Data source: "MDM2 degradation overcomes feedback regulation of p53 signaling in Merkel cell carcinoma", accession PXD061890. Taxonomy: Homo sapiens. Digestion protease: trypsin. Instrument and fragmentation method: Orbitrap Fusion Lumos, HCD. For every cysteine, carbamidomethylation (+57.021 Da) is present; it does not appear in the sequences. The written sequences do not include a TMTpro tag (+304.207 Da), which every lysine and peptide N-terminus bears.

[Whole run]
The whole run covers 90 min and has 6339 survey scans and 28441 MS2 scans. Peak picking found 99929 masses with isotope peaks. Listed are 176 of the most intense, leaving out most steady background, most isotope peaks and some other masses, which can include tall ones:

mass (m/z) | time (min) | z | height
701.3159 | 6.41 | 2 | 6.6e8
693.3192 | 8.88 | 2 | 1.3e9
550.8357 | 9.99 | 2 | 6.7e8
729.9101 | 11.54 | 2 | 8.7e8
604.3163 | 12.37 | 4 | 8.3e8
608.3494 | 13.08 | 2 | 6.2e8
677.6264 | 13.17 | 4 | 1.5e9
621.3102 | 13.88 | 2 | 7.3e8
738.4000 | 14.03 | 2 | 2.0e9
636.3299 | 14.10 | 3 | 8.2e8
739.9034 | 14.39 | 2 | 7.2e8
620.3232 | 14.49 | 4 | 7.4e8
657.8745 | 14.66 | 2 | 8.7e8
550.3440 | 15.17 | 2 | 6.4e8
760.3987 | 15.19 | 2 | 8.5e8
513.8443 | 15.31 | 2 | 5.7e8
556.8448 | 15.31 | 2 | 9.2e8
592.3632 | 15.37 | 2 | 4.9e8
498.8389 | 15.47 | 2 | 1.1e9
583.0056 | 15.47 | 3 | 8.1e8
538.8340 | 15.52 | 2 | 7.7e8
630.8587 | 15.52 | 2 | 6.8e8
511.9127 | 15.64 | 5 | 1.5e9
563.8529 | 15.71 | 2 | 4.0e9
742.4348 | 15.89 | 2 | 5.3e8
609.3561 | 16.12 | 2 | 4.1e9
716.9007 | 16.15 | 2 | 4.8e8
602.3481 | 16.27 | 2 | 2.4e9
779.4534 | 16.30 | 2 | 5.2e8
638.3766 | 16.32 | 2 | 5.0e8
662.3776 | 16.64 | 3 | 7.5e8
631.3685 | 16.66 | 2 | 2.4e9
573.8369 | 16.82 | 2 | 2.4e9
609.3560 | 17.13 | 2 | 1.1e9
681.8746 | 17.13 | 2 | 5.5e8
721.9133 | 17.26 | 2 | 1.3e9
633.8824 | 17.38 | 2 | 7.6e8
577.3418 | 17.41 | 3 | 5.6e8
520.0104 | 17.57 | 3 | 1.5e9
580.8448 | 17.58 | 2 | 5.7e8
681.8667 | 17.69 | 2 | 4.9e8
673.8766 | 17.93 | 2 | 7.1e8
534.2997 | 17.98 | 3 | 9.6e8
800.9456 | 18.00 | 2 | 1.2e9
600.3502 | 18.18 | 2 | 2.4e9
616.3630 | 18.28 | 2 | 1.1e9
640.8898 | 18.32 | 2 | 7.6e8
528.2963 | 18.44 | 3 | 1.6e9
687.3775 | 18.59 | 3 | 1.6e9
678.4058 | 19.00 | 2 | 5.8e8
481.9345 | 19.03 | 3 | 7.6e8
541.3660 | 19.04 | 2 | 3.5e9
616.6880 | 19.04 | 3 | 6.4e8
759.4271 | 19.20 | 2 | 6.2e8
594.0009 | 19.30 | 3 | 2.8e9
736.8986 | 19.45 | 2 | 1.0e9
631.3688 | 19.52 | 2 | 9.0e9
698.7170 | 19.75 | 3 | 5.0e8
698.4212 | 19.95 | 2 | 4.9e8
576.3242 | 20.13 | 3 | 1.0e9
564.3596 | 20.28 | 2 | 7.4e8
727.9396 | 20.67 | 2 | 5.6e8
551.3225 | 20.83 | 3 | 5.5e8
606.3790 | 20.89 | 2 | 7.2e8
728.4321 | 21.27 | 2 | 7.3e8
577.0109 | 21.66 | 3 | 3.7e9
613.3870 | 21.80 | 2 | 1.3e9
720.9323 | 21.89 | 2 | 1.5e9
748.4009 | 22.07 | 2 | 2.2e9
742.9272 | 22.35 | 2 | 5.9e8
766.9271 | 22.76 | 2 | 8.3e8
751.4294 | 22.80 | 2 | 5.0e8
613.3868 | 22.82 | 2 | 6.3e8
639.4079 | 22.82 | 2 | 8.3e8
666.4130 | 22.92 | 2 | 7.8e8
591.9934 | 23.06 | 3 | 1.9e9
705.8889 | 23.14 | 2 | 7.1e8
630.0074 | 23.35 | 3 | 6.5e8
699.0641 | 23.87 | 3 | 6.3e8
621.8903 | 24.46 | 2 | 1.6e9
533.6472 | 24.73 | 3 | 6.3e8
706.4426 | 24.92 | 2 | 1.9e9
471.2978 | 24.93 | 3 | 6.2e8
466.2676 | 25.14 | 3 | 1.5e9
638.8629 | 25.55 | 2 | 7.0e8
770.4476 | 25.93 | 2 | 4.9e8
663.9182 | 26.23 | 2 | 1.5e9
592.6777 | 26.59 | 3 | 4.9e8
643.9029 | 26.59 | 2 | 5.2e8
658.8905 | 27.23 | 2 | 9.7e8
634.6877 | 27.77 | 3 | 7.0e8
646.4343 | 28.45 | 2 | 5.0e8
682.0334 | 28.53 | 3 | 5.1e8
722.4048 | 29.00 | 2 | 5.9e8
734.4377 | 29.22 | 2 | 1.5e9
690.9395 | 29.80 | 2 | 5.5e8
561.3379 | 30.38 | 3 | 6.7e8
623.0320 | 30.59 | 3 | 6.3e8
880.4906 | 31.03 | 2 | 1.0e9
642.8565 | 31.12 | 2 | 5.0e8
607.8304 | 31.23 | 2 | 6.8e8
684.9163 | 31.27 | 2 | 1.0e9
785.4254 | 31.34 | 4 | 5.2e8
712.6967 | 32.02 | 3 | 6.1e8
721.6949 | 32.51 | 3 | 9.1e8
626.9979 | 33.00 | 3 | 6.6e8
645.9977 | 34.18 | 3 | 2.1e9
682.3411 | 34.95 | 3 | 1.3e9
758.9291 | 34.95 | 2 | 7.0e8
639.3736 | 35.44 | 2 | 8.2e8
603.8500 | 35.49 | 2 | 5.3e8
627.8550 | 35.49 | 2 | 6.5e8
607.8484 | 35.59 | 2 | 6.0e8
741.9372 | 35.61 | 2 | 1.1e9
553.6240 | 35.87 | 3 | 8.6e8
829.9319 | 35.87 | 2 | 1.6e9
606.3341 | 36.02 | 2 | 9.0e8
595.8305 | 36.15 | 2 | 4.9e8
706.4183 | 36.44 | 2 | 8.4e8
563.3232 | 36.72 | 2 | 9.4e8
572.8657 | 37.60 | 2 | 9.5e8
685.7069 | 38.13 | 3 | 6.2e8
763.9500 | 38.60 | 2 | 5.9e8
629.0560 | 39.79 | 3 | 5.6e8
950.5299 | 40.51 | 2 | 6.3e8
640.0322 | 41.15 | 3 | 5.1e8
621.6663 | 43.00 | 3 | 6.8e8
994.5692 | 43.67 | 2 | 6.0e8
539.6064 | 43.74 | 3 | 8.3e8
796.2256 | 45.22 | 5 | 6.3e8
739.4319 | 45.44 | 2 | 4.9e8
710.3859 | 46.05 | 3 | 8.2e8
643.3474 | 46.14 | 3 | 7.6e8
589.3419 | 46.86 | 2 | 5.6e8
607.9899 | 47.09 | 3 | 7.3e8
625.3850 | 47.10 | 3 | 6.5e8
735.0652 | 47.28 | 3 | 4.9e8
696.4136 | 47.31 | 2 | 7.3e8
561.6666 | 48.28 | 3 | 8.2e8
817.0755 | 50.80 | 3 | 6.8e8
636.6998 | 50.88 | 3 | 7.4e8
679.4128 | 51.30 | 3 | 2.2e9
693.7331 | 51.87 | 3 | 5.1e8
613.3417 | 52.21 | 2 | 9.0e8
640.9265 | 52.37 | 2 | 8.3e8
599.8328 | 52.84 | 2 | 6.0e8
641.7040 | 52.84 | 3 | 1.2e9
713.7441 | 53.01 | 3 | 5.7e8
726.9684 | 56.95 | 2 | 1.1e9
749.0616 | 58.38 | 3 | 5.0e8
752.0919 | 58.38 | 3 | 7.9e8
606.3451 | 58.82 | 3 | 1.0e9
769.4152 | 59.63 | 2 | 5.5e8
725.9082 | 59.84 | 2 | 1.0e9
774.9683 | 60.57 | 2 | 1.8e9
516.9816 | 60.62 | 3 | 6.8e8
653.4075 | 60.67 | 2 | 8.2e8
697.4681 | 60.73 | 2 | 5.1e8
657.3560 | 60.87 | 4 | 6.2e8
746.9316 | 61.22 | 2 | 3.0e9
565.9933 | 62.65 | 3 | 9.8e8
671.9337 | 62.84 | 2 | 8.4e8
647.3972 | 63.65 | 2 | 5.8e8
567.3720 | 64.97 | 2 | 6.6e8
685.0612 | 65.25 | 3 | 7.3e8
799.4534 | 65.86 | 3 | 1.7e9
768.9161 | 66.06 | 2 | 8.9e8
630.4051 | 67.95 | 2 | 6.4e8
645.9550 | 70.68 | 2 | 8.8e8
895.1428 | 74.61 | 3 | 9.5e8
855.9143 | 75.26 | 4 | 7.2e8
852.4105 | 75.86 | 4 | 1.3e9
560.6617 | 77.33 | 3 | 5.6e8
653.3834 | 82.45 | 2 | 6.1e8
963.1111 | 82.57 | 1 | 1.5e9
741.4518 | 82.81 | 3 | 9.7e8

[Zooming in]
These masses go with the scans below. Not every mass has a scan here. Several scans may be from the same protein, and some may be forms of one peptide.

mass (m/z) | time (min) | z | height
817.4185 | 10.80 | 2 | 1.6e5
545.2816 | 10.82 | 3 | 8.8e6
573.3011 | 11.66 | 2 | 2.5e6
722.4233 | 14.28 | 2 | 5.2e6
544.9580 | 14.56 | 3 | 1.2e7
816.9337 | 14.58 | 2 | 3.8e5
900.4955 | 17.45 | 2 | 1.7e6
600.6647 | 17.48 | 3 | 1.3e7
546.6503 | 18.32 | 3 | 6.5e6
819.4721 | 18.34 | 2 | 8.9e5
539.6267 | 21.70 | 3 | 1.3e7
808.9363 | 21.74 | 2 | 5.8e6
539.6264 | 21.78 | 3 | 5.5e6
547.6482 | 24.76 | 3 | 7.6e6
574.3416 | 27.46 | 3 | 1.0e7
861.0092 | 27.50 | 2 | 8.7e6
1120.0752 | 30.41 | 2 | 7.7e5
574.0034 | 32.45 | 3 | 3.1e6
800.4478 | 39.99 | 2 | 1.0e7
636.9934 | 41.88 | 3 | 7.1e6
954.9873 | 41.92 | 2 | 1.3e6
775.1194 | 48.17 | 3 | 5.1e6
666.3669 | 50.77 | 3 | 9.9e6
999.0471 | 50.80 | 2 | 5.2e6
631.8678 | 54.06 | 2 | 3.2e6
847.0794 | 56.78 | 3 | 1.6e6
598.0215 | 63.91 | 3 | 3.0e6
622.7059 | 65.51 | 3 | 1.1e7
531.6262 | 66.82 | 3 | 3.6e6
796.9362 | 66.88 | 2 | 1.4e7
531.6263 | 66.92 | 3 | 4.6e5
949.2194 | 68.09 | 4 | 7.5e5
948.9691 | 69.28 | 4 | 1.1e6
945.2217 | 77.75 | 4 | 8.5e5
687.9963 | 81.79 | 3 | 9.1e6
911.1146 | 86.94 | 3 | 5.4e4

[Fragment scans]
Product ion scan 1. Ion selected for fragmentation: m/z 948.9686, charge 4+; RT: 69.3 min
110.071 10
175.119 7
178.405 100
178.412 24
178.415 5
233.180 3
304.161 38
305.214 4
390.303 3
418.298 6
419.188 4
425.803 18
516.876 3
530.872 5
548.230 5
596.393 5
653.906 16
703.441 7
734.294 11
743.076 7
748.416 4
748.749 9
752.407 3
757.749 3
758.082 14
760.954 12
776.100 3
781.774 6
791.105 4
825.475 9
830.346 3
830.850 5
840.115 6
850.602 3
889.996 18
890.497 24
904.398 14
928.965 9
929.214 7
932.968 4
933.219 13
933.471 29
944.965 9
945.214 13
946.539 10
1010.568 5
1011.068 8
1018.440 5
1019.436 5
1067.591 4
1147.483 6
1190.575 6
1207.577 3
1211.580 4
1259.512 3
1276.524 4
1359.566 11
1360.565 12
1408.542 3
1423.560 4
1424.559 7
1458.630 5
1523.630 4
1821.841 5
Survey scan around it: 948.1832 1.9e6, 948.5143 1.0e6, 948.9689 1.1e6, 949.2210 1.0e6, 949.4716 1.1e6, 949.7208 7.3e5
Annotated peaks: 175.119 = y1 +R; 304.161 = y2 +E; 419.188 = y3 +D; 548.230 = y4 +E; 734.294 = y6 +GE; 904.398 = y8 +GI; 1018.440 = y9 +N; 1147.483 = y10 +E; 1276.524 = y11 +E; 1423.560 = y12 +M(ox); 830.346 = y14^2 +HV; 418.298 = b1 +L; 850.602 = b2 +K; 425.803 = b2^2; 530.872 = b4^2 +PL; 596.393 = b5^2 +M; 653.906 = b6^2 +D; 703.441 = b7^2 +V; 760.954 = b8^2 +D; 825.475 = b9^2 +E; 889.996 = b10^2 +E; 946.539 = b11^2 +I; 1010.568 = b12^2 +Q; 1067.591 = b13^2 +N; 757.749 = b14^3 +H; 1259.512 = y11-NH3; 1359.566 = y12-CH4SO; 1458.630 = y13-CH4SO; 390.303 = a1; 932.968 = prec-CH4SO^4; 110.071 = Imm-H; 305.214 = intact tag; 830.850 = y14^2 13C; 890.497 = b10^2 13C; 933.219 = prec-CH4SO^4 13C; 933.471 = prec-CH4SO^4 13C2; 1011.068 = b12^2 13C; 1019.436 = y9 13C; 1360.565 = y12-CH4SO 13C
Call: LKPLMDVDEEIQNHVM(ox)EENGIGEEDER
Probability correct: 0.99

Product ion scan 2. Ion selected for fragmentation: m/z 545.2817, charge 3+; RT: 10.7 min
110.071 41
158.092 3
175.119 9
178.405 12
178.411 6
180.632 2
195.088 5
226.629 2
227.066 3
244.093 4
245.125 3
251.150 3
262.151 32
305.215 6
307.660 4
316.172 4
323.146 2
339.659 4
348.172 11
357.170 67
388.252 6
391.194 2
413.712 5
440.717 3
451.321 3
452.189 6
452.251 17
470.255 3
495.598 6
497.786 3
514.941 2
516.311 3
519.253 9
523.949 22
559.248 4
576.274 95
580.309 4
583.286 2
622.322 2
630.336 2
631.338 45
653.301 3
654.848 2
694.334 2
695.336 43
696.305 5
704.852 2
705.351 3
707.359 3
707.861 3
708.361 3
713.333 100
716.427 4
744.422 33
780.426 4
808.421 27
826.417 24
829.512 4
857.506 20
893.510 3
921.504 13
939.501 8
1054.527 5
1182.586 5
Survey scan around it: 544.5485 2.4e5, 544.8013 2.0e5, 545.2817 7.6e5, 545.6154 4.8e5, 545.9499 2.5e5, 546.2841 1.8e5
Annotated peaks: 175.119 = y1 +R; 262.151 = y2 +S; 391.194 = y3 +E; 519.253 = y4 +Q; 576.274 = y5 +G; 713.333 = y6 +H; 357.170 = y6^2; 826.417 = y7 +I; 413.712 = y7^2; 939.501 = y8 +L; 470.255 = y8^2; 1054.527 = y9 +D; 1182.586 = y10 +Q; 452.251 = b1 +M(ox); 580.309 = b2 +Q; 695.336 = b3 +D; 808.421 = b4 +L; 921.504 = b5 +I; 622.322 = b8^2 +HGQ; 158.092 = y1-NH3; 245.125 = y2-NH3; 559.248 = y5-NH3; 696.305 = y6-NH3; 583.286 = y10-NH3^2; 516.311 = b2-CH4SO; 631.338 = b3-CH4SO; 744.422 = b4-CH4SO; 857.506 = b5-CH4SO; 780.426 = a4; 893.510 = a5; 523.949 = prec-CH4SO^3; 195.088 = HG internal; 244.093 = QD internal; 251.150 = IH internal; 323.146 = HGQ internal; 452.189 = HGQE internal; 110.071 = Imm-H; 305.215 = intact tag
Call: M(ox)QDLIHGQESR
Probability correct: 0.99

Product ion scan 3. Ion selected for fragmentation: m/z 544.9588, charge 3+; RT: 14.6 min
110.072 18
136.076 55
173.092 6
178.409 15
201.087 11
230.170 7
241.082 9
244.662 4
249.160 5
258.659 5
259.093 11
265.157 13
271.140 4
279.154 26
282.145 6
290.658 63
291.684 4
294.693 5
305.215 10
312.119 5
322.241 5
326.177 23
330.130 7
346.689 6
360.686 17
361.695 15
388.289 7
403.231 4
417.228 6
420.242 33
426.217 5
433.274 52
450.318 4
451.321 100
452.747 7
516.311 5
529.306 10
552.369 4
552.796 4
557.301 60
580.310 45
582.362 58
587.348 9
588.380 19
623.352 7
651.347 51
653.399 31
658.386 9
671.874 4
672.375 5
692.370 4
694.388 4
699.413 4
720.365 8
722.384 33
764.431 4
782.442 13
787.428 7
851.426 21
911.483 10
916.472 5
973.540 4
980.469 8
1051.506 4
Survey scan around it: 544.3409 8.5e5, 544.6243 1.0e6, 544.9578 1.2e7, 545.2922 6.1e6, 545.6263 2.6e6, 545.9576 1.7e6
Annotated peaks: 451.321 = y1 +K; 582.362 = y2 +M; 291.684 = y2^2; 653.399 = y3 +A; 782.442 = y4 +E; 911.483 = y5 +E; 433.274 = b1 +Q; 580.310 = b2 +M(ox); 651.347 = b3 +A; 722.384 = b4 +A; 851.426 = b5 +E; 980.469 = b6 +E; 1051.506 = b7 +A; 764.431 = y4-H2O; 516.311 = b2-CH4SO; 587.348 = b3-CH4SO; 658.386 = b4-CH4SO; 787.428 = b5-CH4SO; 916.472 = b6-CH4SO; 623.352 = a3; 694.388 = a4; 173.092 = AE-CO internal; 201.087 = AE internal; 241.082 = EE-H2O internal; 259.093 = EE internal; 312.119 = AEE-H2O internal; 330.130 = AEE internal; 305.215 = intact tag
Call: QM(ox)AAEEAMK
Probability correct: 0.99

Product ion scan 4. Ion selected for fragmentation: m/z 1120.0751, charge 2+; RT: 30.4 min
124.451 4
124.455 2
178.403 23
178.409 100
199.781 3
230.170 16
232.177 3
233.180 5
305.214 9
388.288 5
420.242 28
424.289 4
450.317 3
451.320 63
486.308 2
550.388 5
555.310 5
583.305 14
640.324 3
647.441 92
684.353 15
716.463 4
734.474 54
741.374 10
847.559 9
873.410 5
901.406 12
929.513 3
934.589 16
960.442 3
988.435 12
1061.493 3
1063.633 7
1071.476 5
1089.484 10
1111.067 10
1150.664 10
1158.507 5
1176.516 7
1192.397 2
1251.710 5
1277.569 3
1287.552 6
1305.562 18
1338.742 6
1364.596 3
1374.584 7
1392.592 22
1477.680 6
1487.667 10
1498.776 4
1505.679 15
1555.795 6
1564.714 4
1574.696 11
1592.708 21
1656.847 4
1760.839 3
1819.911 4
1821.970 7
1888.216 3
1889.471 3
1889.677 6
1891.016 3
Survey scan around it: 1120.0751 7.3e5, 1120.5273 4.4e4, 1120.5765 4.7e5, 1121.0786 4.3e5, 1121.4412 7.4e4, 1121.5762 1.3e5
Annotated peaks: 451.320 = y1 +K; 550.388 = y2 +V; 647.441 = y3 +P; 734.474 = y4 +S; 847.559 = y5 +L; 934.589 = y6 +S; 1063.633 = y7 +E; 1150.664 = y8 +S; 1251.710 = y9 +T; 1338.742 = y10 +S; 1498.776 = y11 +C; 1555.795 = y12 +G; 1656.847 = y13 +T; 1819.911 = y14 +Y; 420.242 = b1 +D; 583.305 = b2 +Y; 684.353 = b3 +T; 741.374 = b4 +G; 901.406 = b5 +C; 988.435 = b6 +S; 1089.484 = b7 +T; 1176.516 = b8 +S; 1305.562 = b9 +E; 1392.592 = b10 +S; 1505.679 = b11 +L; 1592.708 = b12 +S; 716.463 = y4-H2O; 1071.476 = b7-H2O; 1158.507 = b8-H2O; 1287.552 = b9-H2O; 1374.584 = b10-H2O; 1487.667 = b11-H2O; 1574.696 = b12-H2O; 555.310 = a2; 873.410 = a5; 960.442 = a6; 1061.493 = a7; 1277.569 = a9; 1364.596 = a10; 1477.680 = a11; 1564.714 = a12; 1111.067 = prec-H2O^2; 305.214 = intact tag
Call: DYTGCSTSESLSPVK
Probability correct: 0.99

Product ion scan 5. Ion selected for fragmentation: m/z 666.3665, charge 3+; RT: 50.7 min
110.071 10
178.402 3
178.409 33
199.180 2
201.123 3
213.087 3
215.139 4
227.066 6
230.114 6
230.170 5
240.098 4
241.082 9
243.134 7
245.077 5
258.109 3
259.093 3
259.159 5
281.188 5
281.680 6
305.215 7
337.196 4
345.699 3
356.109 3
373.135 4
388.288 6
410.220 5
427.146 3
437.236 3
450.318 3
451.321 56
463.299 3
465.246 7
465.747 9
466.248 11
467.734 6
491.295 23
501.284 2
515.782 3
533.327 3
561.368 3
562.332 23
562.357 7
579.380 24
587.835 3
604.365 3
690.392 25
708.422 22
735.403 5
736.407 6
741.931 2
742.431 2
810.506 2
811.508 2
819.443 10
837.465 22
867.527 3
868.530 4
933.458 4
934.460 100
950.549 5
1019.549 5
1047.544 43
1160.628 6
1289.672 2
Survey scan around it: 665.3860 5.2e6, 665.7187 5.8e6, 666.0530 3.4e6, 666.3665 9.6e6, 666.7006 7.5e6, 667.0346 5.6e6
Annotated peaks: 451.321 = y1 +K; 579.380 = y2 +Q; 708.422 = y3 +E; 837.465 = y4 +E; 950.549 = y5 +L; 491.295 = b1 +W; 562.332 = b2 +A; 690.392 = b3 +Q; 934.460 = b5 +ED; 1047.544 = b6 +L; 1160.628 = b7 +L; 1289.672 = b8 +E; 561.368 = y2-H2O; 562.357 = y2-NH3; 281.680 = y2-NH3^2; 463.299 = a1; 1019.549 = a6; 215.139 = LE-CO internal; 227.066 = ED-H2O internal; 230.114 = QE-CO internal; 240.098 = QE-H2O internal; 241.082 = EE-H2O internal; 243.134 = LE internal; 245.077 = ED internal; 258.109 = QE internal; 259.093 = EE internal; 373.135 = QED internal; 305.215 = intact tag
Call: WAQEDLLEEQK
Probability correct: 0.99

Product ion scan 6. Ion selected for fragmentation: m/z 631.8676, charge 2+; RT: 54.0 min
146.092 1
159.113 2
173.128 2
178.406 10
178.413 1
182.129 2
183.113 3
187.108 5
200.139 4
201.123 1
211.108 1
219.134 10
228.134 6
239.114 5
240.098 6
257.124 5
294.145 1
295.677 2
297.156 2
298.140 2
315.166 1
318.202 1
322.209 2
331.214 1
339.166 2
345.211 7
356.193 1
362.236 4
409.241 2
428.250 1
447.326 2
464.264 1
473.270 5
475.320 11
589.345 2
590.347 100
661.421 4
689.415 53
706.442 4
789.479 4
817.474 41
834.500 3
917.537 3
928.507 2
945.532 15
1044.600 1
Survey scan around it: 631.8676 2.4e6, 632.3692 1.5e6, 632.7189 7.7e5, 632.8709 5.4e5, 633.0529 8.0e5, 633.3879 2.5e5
Annotated peaks: 219.134 = y2 +SL; 318.202 = y3 +V; 362.236 = b1 +G; 475.320 = b2 +I; 590.347 = b3 +D; 689.415 = b4 +V; 817.474 = b5 +Q; 945.532 = b6 +Q; 1044.600 = b7 +V; 201.123 = y2-H2O; 428.250 = y4-H2O; 928.507 = b6-NH3; 447.326 = a2; 661.421 = a4; 789.479 = a5; 917.537 = a6; 159.113 = VS-CO internal; 187.108 = VS internal; 200.139 = VQ-CO internal; 228.134 = VQ internal; 257.124 = QQ internal; 297.156 = QVS-H2O internal; 315.166 = QVS internal; 356.193 = VQQ internal
Call: GIDVQQVSL
Probability correct: 0.99

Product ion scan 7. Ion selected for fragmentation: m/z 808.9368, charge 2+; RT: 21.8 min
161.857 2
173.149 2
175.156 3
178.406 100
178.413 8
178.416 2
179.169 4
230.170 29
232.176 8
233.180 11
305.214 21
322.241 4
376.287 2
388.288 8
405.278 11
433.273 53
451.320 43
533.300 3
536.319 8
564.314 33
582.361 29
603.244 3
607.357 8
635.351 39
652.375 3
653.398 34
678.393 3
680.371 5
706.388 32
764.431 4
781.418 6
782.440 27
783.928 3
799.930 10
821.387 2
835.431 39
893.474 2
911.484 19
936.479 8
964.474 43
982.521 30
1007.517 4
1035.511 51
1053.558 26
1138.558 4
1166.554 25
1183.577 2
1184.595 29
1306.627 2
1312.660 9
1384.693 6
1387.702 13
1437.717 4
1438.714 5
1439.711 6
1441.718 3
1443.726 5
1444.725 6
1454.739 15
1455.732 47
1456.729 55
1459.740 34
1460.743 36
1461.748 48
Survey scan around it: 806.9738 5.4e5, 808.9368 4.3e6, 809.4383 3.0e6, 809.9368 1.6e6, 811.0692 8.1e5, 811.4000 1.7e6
Relative to scan 3, this peptide measures about 16.00 Da lighter. Shared peaks include scan 3's b1, y1, y2, y3, y4 and y5. Moved by the same mass: that scan's b2 to 564.314, b3 to 635.351, b4 to 706.388, b5 to 835.431, b6 to 964.474.
Annotated peaks: 451.320 = y1 +K; 582.361 = y2 +M; 653.398 = y3 +A; 782.440 = y4 +E; 911.484 = y5 +E; 982.521 = y6 +A; 1053.558 = y7 +A; 1184.595 = y8 +M; 433.273 = b1 +Q; 564.314 = b2 +M; 635.351 = b3 +A; 706.388 = b4 +A; 835.431 = b5 +E; 964.474 = b6 +E; 1035.511 = b7 +A; 1166.554 = b8 +M; 764.431 = y4-H2O; 893.474 = y5-H2O; 405.278 = a1; 536.319 = a2; 607.357 = a3; 678.393 = a4; 936.479 = a6; 1007.517 = a7; 1138.558 = a8; 799.930 = prec-H2O^2; 305.214 = intact tag
Call: QMAAEEAMK
Probability correct: 0.99

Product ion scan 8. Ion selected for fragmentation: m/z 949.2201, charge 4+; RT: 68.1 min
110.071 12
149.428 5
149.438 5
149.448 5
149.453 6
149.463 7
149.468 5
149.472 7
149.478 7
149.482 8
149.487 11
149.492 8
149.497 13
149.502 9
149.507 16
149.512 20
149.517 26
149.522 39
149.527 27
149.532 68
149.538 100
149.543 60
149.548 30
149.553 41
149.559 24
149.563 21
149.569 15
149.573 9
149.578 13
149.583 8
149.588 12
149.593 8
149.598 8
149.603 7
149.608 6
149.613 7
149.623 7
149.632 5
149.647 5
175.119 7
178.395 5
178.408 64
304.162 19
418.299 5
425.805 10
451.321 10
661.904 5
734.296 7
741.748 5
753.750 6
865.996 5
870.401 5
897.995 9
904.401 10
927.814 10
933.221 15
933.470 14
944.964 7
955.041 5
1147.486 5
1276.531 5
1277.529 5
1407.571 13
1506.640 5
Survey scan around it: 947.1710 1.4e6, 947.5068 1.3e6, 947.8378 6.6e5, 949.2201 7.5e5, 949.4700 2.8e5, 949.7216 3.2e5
Annotated peaks: 175.119 = y1 +R; 304.162 = y2 +E; 734.296 = y6; 904.401 = y8 +GI; 1147.486 = y10 +EN; 1276.531 = y11 +E; 1407.571 = y12 +M; 1506.640 = y13 +V; 418.299 = b1 +L; 425.805 = b2^2 +K; 661.904 = b6^2; 897.995 = b10^2; 110.071 = Imm-H; 1277.529 = y11 13C
Call: LKPLM(ox)DVDEEIQNHVMEENGIGEEDER via the M+1 peak
Probability correct: 0.85

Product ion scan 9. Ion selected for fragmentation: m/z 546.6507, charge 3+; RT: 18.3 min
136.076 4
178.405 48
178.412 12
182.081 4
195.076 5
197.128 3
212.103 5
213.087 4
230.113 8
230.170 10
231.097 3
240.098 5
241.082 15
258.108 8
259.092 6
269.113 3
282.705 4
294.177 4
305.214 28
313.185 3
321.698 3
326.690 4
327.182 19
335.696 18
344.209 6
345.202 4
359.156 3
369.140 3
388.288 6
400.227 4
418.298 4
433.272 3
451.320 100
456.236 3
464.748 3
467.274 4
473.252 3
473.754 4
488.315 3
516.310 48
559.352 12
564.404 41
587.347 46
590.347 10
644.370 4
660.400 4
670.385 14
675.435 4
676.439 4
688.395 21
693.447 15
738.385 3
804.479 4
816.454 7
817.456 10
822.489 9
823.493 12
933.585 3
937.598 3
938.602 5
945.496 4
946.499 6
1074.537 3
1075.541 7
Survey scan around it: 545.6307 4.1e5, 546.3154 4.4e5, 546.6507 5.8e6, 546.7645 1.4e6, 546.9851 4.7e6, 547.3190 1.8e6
Annotated peaks: 451.320 = y1 +K; 564.404 = y2 +L; 282.705 = y2^2; 693.447 = y3 +E; 822.489 = y4 +E; 516.310 = b2 +PN; 587.347 = b3 +A; 688.395 = b4 +T; 816.454 = b5 +Q; 945.496 = b6 +E; 1074.537 = b7 +E; 675.435 = y3-H2O; 804.479 = y4-H2O; 670.385 = b4-H2O; 488.315 = a2; 559.352 = a3; 660.400 = a4; 212.103 = TQ-H2O internal; 230.113 = TQ internal; 231.097 = EE-CO internal; 240.098 = QE-H2O internal; 241.082 = EE-H2O internal; 258.108 = QE internal; 259.092 = EE internal; 359.156 = TQE internal; 305.214 = intact tag
Call: PNATQEELK
Probability correct: 0.99

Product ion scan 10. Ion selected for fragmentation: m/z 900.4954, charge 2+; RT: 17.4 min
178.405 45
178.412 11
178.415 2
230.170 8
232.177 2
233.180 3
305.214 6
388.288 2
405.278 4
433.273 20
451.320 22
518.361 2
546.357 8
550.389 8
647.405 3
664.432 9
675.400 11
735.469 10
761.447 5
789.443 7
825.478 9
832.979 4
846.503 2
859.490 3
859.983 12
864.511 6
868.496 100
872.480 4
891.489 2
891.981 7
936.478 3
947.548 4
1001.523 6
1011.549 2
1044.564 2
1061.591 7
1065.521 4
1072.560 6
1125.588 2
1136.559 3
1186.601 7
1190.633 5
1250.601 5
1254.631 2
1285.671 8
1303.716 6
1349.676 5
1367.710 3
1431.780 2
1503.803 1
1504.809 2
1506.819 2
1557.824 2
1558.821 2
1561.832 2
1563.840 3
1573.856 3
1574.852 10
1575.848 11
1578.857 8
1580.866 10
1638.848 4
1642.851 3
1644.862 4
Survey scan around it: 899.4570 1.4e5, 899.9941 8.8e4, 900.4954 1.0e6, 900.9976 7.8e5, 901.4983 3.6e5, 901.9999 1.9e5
Annotated peaks: 451.320 = y1 +K; 550.389 = y2 +V; 664.432 = y3 +N; 735.469 = y4 +A; 864.511 = y5 +E; 1011.549 = y6 +M(ox); 1125.588 = y7 +N; 1254.631 = y8 +E; 1367.710 = y9 +L; 433.273 = b1 +Q; 546.357 = b2 +L; 675.400 = b3 +E; 789.443 = b4 +N; 936.478 = b5 +M(ox); 1065.521 = b6 +E; 1136.559 = b7 +A; 1250.601 = b8 +N; 1349.676 = b9 +V; 846.503 = y5-H2O; 947.548 = y6-CH4SO; 1061.591 = y7-CH4SO; 1190.633 = y8-CH4SO; 1303.716 = y9-CH4SO; 872.480 = b5-CH4SO; 1001.523 = b6-CH4SO; 1072.560 = b7-CH4SO; 1186.601 = b8-CH4SO; 1285.671 = b9-CH4SO; 405.278 = a1; 518.361 = a2; 647.405 = a3; 761.447 = a4; 868.496 = prec-CH4SO^2; 891.489 = prec-H2O^2; 891.981 = prec-NH3^2; 305.214 = intact tag
Call: QLENM(ox)EANVK
Probability correct: 0.99

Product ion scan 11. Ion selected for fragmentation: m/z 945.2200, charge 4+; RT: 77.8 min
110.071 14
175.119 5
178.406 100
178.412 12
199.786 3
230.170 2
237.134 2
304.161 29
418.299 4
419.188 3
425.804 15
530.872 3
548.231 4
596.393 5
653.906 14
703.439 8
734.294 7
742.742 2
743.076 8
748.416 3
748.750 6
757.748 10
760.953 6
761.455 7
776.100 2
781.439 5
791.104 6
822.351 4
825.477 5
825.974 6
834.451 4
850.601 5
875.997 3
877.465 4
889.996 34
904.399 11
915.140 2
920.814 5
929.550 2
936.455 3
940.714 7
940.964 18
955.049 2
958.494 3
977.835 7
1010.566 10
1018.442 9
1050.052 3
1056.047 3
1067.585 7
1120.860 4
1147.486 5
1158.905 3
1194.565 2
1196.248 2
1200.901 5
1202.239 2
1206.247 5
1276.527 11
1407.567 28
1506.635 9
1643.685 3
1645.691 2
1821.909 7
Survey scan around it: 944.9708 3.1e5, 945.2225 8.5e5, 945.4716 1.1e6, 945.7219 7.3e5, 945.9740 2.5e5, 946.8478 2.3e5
Annotated peaks: 175.119 = y1 +R; 304.161 = y2 +E; 419.188 = y3 +D; 548.231 = y4 +E; 734.294 = y6 +GE; 904.399 = y8 +GI; 1018.442 = y9 +N; 1147.486 = y10 +E; 1276.527 = y11 +E; 1407.567 = y12 +M; 1506.635 = y13 +V; 1643.685 = y14 +H; 822.351 = y14^2; 418.299 = b1 +L; 850.601 = b2 +K; 425.804 = b2^2; 530.872 = b4^2 +PL; 596.393 = b5^2 +M; 653.906 = b6^2 +D; 703.439 = b7^2 +V; 760.953 = b8^2 +D; 825.477 = b9^2 +E; 889.996 = b10^2 +E; 1010.566 = b12^2 +IQ; 1067.585 = b13^2 +N; 757.748 = b14^3 +H; 834.451 = b16^3 +VM; 877.465 = b17^3 +E; 958.494 = b19^3 +EN; 940.714 = prec-NH3^4; 237.134 = HV internal; 110.071 = Imm-H; 761.455 = b8^2 13C; 825.974 = b9^2 13C; 940.964 = prec-NH3^4 13C
Call: LKPLMDVDEEIQNHVMEENGIGEEDER via the M+1 peak
Probability correct: 0.95

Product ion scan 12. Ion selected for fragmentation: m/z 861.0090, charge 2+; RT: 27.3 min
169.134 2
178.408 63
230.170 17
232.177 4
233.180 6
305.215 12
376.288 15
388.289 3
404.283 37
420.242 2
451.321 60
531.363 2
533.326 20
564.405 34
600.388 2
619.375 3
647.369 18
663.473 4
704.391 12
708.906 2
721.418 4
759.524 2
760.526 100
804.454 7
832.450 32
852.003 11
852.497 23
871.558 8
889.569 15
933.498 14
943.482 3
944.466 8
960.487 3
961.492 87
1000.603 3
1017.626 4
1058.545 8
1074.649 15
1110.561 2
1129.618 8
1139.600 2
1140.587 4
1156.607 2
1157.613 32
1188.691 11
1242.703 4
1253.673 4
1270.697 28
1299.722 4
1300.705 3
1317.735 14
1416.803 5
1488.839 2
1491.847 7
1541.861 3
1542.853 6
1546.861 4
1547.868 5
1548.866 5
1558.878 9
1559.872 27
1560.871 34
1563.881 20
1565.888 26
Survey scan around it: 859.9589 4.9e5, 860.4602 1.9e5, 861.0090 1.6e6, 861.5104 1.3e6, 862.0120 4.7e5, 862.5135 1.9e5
Annotated peaks: 451.321 = y1 +K; 564.405 = y2 +I; 663.473 = y3 +V; 760.526 = y4 +P; 889.569 = y5 +E; 1017.626 = y6 +Q; 1074.649 = y7 +G; 1188.691 = y8 +N; 1317.735 = y9 +E; 404.283 = b1 +V; 533.326 = b2 +E; 647.369 = b3 +N; 704.391 = b4 +G; 832.450 = b5 +Q; 961.492 = b6 +E; 1058.545 = b7 +P; 1157.613 = b8 +V; 1270.697 = b9 +I; 871.558 = y5-H2O; 1000.603 = y6-NH3; 1299.722 = y9-H2O; 1300.705 = y9-NH3; 943.482 = b6-H2O; 944.466 = b6-NH3; 1139.600 = b8-H2O; 1140.587 = b8-NH3; 1253.673 = b9-NH3; 376.288 = a1; 619.375 = a3; 804.454 = a5; 933.498 = a6; 1129.618 = a8; 1242.703 = a9; 852.003 = prec-H2O^2; 852.497 = prec-NH3^2; 305.215 = intact tag
Call: VENGQEPVIK
Probability correct: 0.99

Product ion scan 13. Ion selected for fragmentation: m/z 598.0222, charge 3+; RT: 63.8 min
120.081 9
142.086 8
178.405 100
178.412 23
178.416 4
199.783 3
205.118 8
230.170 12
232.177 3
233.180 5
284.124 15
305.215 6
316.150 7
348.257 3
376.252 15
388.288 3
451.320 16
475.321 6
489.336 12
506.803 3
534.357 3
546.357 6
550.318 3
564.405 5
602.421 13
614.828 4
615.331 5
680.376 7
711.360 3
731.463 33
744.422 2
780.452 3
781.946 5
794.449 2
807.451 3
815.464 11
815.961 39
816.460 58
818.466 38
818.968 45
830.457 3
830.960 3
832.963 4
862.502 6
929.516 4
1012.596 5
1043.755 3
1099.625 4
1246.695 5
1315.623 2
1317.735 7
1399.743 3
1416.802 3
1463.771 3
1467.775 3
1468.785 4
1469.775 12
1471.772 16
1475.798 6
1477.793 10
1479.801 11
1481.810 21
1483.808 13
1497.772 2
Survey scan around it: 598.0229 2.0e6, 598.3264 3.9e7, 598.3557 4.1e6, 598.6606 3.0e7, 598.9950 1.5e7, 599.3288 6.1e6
Annotated peaks: 451.320 = y1 +K; 564.405 = y2 +L; 1012.596 = y6; 506.803 = y6^2; 1099.625 = y7 +S; 550.318 = y7^2; 1246.695 = y8 +F; 1317.735 = y9 +A; 1416.802 = y10 +V; 376.252 = b1 +A; 475.321 = b2 +V; 546.357 = b3 +A; 780.452 = b5 +FS; 348.257 = a1; 120.081 = Imm-F; 305.215 = intact tag
Call: AVAFSPVTELK, carrying a sodium ion in place of a proton (+21.982 Da) at an undetermined site
Probability correct: 0.75

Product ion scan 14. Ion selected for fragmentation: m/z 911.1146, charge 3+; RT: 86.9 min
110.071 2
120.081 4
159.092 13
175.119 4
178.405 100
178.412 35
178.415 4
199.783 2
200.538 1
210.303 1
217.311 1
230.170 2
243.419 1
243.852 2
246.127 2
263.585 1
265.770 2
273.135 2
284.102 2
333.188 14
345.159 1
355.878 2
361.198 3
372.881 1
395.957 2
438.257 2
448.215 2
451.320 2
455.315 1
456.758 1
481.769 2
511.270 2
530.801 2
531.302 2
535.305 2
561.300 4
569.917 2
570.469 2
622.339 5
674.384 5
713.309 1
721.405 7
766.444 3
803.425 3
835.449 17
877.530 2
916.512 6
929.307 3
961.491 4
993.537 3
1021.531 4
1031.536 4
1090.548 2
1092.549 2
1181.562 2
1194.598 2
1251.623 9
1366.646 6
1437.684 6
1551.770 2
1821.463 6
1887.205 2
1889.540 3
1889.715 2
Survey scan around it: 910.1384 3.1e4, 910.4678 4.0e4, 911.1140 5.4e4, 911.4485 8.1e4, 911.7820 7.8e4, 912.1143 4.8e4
Annotated peaks: 175.119 = y1 +R; 333.188 = y3 +GT; 448.215 = y4 +D; 561.300 = y5 +L; 674.384 = y6 +I; 803.425 = y7 +E; 916.512 = y8 +L; 1031.536 = y9 +D; 1194.598 = y10 +Y; 1251.623 = y11 +G; 1366.646 = y12 +D; 1437.684 = y13 +A; 535.305 = b2 +ET; 622.339 = b3 +S; 721.405 = b4 +V; 835.449 = b5 +N; 1021.531 = b6 +W; 1181.562 = b7 +C; 993.537 = a6; 345.159 = CLA internal; 159.092 = Imm-W
Call: ETSVNWCLADGYDLEILDGTR
Probability correct: 0.99

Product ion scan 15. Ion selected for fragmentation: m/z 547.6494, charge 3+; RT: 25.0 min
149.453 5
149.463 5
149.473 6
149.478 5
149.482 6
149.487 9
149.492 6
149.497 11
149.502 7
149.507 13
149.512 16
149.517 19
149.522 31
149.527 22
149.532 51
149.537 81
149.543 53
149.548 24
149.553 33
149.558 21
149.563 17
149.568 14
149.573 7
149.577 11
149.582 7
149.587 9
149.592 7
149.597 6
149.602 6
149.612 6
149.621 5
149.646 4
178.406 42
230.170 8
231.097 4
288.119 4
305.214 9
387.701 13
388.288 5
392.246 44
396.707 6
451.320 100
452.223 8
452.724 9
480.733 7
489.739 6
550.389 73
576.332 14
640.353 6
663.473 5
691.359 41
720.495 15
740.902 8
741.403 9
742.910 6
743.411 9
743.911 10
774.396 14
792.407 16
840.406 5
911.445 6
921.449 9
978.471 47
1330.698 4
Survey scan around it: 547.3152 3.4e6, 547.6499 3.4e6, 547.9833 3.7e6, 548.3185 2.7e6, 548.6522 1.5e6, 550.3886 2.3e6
Annotated peaks: 451.320 = y1 +K; 550.389 = y2 +V; 663.473 = y3 +L; 720.495 = y4 +G; 392.246 = b1 +S; 576.332 = b3 +PS; 691.359 = b4 +D; 792.407 = b5 +T; 921.449 = b6 +E; 978.471 = b7 +G; 774.396 = b5-H2O; 288.119 = TEG internal; 305.214 = intact tag
Call: SPSDTEGLVK
Probability correct: 0.99

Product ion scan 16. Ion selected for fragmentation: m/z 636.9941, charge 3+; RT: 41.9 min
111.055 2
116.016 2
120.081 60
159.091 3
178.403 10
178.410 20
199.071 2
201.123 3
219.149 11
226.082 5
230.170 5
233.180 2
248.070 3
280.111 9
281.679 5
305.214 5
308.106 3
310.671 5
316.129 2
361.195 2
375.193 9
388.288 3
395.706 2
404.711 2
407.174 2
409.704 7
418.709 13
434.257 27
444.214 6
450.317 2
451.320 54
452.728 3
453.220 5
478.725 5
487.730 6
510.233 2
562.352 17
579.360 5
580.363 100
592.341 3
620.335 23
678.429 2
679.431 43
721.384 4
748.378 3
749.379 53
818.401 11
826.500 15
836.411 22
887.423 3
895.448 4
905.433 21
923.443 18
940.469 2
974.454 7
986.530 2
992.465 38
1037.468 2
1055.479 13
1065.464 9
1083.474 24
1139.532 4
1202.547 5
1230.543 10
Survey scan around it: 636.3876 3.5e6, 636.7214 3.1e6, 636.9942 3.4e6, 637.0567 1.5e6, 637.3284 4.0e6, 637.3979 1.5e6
Annotated peaks: 451.320 = y1 +K; 580.363 = y2 +E; 679.431 = y3 +V; 826.500 = y4 +F; 986.530 = y5 +C; 434.257 = b1 +E; 620.335 = b2 +W; 749.379 = b3 +E; 836.411 = b4 +S; 923.443 = b5 +S; 1083.474 = b6 +C; 1230.543 = b7 +F; 562.352 = y2-H2O; 281.679 = y2-H2O^2; 818.401 = b4-H2O; 905.433 = b5-H2O; 1065.464 = b6-H2O; 592.341 = a2; 721.384 = a3; 895.448 = a5; 1055.479 = a6; 1202.547 = a7; 248.070 = SC internal; 280.111 = CF-CO internal; 308.106 = CF internal; 316.129 = WE internal; 407.174 = CFV internal; 120.081 = Imm-F; 159.091 = Imm-W; 305.214 = intact tag
Call: EWESSCFVEK
Probability correct: 0.99

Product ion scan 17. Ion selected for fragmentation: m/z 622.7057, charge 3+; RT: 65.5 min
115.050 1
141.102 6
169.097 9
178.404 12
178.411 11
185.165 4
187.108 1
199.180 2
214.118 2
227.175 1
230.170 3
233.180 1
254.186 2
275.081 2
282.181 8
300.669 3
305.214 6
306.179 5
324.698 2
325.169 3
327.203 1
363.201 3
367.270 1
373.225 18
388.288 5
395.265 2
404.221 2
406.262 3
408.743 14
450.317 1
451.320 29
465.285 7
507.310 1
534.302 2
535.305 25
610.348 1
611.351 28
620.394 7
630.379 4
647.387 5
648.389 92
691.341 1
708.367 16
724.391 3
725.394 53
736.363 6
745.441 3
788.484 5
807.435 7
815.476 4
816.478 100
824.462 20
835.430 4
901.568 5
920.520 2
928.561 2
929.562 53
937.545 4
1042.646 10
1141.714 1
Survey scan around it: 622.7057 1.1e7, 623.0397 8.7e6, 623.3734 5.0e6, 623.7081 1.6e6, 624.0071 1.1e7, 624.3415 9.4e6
Annotated peaks: 451.320 = y1 +K; 611.351 = y2 +C; 306.179 = y2^2; 725.394 = y3 +N; 363.201 = y3^2; 824.462 = y4 +V; 937.545 = y5 +L; 406.262 = b1 +T; 535.305 = b2 +E; 648.389 = b3 +I; 745.441 = b4 +P; 816.478 = b5 +A; 929.562 = b6 +L; 1042.646 = b7 +L; 1141.714 = b8 +V; 708.367 = y3-NH3; 807.435 = y4-NH3; 404.221 = y4-NH3^2; 920.520 = y5-NH3; 630.379 = b3-H2O; 507.310 = a2; 620.394 = a3; 788.484 = a5; 901.568 = a6; 141.102 = PA-CO internal; 169.097 = PA internal; 199.180 = LL-CO internal; 214.118 = VN internal; 227.175 = LL internal; 275.081 = NC internal; 282.181 = IPA internal; 327.203 = LVN internal; 395.265 = IPAL internal; 305.214 = intact tag
Call: TEIPALLVNCK
Probability correct: 0.99

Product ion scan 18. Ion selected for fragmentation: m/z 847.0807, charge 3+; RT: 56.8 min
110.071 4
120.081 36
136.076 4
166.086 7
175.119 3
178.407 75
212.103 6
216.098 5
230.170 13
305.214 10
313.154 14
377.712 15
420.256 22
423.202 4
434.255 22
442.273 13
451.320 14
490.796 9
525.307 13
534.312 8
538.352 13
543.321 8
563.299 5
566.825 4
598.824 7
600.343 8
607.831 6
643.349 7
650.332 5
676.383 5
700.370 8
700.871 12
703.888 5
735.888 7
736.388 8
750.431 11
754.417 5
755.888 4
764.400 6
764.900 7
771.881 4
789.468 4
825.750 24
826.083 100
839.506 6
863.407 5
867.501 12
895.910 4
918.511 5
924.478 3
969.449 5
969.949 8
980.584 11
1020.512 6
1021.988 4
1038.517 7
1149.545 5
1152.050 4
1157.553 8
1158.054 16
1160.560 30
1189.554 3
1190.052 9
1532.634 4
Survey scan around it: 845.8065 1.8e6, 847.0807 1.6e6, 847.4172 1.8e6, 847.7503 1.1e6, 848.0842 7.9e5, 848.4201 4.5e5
Annotated peaks: no ion series assigned
Call: not identified

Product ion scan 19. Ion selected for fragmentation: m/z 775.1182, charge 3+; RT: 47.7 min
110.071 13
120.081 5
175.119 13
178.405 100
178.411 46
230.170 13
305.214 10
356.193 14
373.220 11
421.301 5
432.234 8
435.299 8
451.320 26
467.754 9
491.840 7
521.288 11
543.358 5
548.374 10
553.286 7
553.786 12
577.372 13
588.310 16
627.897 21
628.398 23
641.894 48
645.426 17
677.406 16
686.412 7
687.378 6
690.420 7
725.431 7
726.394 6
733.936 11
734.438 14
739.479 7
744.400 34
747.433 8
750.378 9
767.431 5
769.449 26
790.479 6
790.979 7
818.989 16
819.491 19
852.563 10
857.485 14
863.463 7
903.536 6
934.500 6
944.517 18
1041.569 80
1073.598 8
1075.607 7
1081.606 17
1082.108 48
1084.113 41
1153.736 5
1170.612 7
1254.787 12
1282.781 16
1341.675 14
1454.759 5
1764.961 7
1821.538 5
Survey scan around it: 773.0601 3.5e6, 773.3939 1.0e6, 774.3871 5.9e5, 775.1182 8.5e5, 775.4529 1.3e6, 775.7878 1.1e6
Annotated peaks: 175.119 = y1 +R; 373.220 = y3 +PT; 588.310 = y5 +SQ; 687.378 = y6 +V; 744.400 = y7 +G; 857.485 = y8 +L; 944.517 = y9 +S; 1041.569 = y10 +P; 521.288 = y10^2; 1170.612 = y11 +E; 1341.675 = y13 +GN; 1454.759 = y14 +I; 435.299 = b5^2; 491.840 = b6^2 +I; 1153.736 = b8 +GN; 577.372 = b8^2; 1282.781 = b9 +E; 641.894 = b9^2; 690.420 = b10^2 +P; 733.936 = b11^2 +S; 790.479 = b12^2 +L; 818.989 = b13^2 +G; 356.193 = y3-NH3; 726.394 = y7-H2O; 543.358 = b2-NH3; 739.479 = b4-NH3; 852.563 = b5-NH3; 1254.787 = a9; 769.449 = prec-NH3^3; 305.214 = intact tag; 734.438 = b11^2 13C; 790.979 = b12^2 13C; 819.491 = b13^2 13C
Call: VRPVLIGNEPSLGVSQPTR
Probability correct: 0.99

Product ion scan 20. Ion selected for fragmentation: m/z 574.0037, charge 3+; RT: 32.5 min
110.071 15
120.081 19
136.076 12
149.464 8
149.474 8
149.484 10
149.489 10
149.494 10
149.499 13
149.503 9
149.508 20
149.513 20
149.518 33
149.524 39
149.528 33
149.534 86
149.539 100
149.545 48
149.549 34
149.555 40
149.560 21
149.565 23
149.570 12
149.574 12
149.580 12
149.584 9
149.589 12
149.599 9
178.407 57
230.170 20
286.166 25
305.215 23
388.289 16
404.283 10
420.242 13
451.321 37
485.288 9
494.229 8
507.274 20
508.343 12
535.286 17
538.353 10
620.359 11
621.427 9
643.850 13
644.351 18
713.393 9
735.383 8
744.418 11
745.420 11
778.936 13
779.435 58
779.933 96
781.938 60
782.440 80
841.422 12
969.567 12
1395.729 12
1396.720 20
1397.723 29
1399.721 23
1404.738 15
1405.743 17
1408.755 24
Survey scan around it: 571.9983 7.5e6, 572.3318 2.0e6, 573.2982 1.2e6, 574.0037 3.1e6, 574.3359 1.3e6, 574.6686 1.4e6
Annotated peaks: no ion series assigned
Call: unknown

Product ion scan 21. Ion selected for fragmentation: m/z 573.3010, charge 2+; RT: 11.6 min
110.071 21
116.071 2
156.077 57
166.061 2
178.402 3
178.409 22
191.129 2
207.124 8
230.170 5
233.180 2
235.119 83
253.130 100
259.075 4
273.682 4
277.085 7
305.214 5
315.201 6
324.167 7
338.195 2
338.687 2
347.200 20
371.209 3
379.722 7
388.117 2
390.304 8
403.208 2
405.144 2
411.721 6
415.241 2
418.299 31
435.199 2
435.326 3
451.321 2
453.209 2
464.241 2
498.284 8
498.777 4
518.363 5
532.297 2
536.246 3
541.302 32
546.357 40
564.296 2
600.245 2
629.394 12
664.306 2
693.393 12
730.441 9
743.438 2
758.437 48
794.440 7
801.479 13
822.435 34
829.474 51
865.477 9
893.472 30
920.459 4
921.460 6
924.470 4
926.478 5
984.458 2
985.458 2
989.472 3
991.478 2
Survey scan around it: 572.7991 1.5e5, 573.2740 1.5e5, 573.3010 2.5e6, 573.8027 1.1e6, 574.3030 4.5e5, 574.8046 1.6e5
Annotated peaks: 156.077 = y1 +H; 253.130 = y2 +P; 324.167 = y3 +A; 453.209 = y4 +E; 600.245 = y5 +M(ox); 418.299 = b1 +L; 546.357 = b2 +Q; 693.393 = b3 +M(ox); 822.435 = b4 +E; 893.472 = b5 +A; 235.119 = y2-H2O; 435.199 = y4-H2O; 536.246 = y5-CH4SO; 664.306 = y6-CH4SO; 629.394 = b3-CH4SO; 758.437 = b4-CH4SO; 829.474 = b5-CH4SO; 390.304 = a1; 518.363 = a2; 794.440 = a4; 865.477 = a5; 541.302 = prec-CH4SO^2; 564.296 = prec-H2O^2; 259.075 = M(ox)E-H2O internal; 277.085 = M(ox)E internal; 405.144 = QM(ox)E internal; 110.071 = Imm-H; 305.214 = intact tag
Call: LQM(ox)EAPH
Probability correct: 0.99

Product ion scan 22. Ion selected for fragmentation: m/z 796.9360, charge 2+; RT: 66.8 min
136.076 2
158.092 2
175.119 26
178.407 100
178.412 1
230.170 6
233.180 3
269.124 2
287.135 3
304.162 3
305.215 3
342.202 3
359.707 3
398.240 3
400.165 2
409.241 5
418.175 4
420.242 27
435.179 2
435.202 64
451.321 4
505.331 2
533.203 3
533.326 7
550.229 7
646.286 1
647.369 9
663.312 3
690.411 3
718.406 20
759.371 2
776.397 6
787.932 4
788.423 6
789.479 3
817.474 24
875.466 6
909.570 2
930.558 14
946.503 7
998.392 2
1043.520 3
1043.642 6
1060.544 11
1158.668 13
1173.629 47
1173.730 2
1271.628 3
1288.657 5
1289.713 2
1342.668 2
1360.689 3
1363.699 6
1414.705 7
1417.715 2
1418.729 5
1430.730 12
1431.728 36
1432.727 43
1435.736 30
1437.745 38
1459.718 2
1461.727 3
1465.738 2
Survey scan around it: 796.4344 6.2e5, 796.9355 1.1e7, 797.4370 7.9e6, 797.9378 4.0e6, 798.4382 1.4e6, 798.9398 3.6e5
Annotated peaks: 175.119 = y1 +R; 304.162 = y2 +E; 435.202 = y3 +M; 550.229 = y4 +D; 663.312 = y5 +I; 776.397 = y6 +L; 875.466 = y7 +V; 946.503 = y8 +A; 1060.544 = y9 +N; 1173.629 = y10 +I; 420.242 = b1 +D; 533.326 = b2 +I; 647.369 = b3 +N; 718.406 = b4 +A; 817.474 = b5 +V; 930.558 = b6 +L; 1043.642 = b7 +I; 1158.668 = b8 +D; 1289.713 = b9 +M; 158.092 = y1-NH3; 287.135 = y2-NH3; 418.175 = y3-NH3; 533.203 = y4-NH3; 646.286 = y5-NH3; 759.371 = y6-NH3; 1043.520 = y9-NH3; 505.331 = a2; 690.411 = a4; 789.479 = a5; 787.932 = prec-H2O^2; 788.423 = prec-NH3^2; 342.202 = LID internal; 398.240 = INAV internal; 305.215 = intact tag
Call: DINAVLIDMER
Probability correct: 0.99

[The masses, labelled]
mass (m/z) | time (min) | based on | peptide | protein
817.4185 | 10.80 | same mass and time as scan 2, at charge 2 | M(ox)QDLIHGQESR | NRIP2
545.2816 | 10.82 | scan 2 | M(ox)QDLIHGQESR | NRIP2
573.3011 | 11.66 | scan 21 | LQM(ox)EAPH | EIF4A1
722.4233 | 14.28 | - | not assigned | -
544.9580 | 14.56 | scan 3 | QM(ox)AAEEAMK | ADAR
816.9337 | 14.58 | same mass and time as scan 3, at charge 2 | QM(ox)AAEEAMK | ADAR
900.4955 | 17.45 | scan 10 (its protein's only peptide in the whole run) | QLENM(ox)EANVK | CCNT1 (rests on one peptide)
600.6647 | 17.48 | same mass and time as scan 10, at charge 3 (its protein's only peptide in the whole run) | QLENM(ox)EANVK | CCNT1 (rests on one peptide)
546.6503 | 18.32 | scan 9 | PNATQEELK | DNAJA1
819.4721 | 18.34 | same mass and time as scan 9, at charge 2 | PNATQEELK | DNAJA1
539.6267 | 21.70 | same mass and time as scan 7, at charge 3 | QMAAEEAMK | ADAR
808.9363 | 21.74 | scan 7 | QMAAEEAMK | ADAR
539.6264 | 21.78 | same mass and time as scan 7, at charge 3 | QMAAEEAMK | ADAR
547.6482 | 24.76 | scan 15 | SPSDTEGLVK | MPZL1
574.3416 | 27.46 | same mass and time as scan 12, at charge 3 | VENGQEPVIK | ADAR
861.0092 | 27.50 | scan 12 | VENGQEPVIK | ADAR
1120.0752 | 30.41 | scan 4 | DYTGCSTSESLSPVK | MPZL1
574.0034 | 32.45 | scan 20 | not assigned | -
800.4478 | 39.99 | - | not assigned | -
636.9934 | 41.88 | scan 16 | EWESSCFVEK | PSME4
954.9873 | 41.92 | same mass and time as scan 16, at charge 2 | EWESSCFVEK | PSME4
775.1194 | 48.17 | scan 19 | VRPVLIGNEPSLGVSQPTR | BCAT2
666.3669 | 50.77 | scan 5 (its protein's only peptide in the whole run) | WAQEDLLEEQK | TADA3 (rests on one peptide)
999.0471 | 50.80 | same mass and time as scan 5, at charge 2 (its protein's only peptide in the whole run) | WAQEDLLEEQK | TADA3 (rests on one peptide)
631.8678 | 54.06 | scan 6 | GIDVQQVSL | EIF4A1 (or a close relative)
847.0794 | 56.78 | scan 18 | not assigned | -
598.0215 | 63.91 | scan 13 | AVAFSPVTELK with a sodium ion in place of a proton (+21.982 Da) (unlocalised) (uncertain) | PFKL, if the peptide is right
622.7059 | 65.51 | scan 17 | TEIPALLVNCK | NRIP2
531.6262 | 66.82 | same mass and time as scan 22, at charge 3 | DINAVLIDMER | ADAR
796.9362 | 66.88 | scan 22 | DINAVLIDMER | ADAR
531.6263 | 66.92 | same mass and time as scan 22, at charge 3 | DINAVLIDMER | ADAR
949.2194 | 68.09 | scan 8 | LKPLM(ox)DVDEEIQNHVMEENGIGEEDER via the M+1 peak | PSME4
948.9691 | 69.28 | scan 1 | LKPLMDVDEEIQNHVM(ox)EENGIGEEDER | PSME4
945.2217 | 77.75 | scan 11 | LKPLMDVDEEIQNHVMEENGIGEEDER via the M+1 peak | PSME4
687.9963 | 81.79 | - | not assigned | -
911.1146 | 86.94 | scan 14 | ETSVNWCLADGYDLEILDGTR | ADAR

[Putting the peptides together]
- Scans 1, 8, 11 and 16: 2 peptides of Proteasome activator complex subunit 4 (PSME4, Q14997). These scans cover residues 1262-1271 and 1541-1567 of its 1843 residues.
- Scans 2 and 17: 2 peptides of Nuclear receptor-interacting protein 2 (NRIP2, Q9BQI9). These scans cover residues 139-149 and 155-165 of its 281 residues.
- Scans 3, 7, 12, 14 and 22: 4 peptides of Double-stranded RNA-specific adenosine deaminase (ADAR, P55265). These scans cover residues 329-339, 409-418, 670-678 and 1123-1143 of its 1226 residues.
- Scans 4 and 15: 2 peptides of Myelin protein zero-like protein 1 (MPZL1, O95297). These scans cover residues 199-213 and 219-228 of its 269 residues.
- Scans 6 and 21: 2 peptides of Eukaryotic initiation factor 4A-I (EIF4A1, P60842). These scans cover residues 147-153 and 335-343 of its 406 residues. 1 of the peptides could also come from a close relative.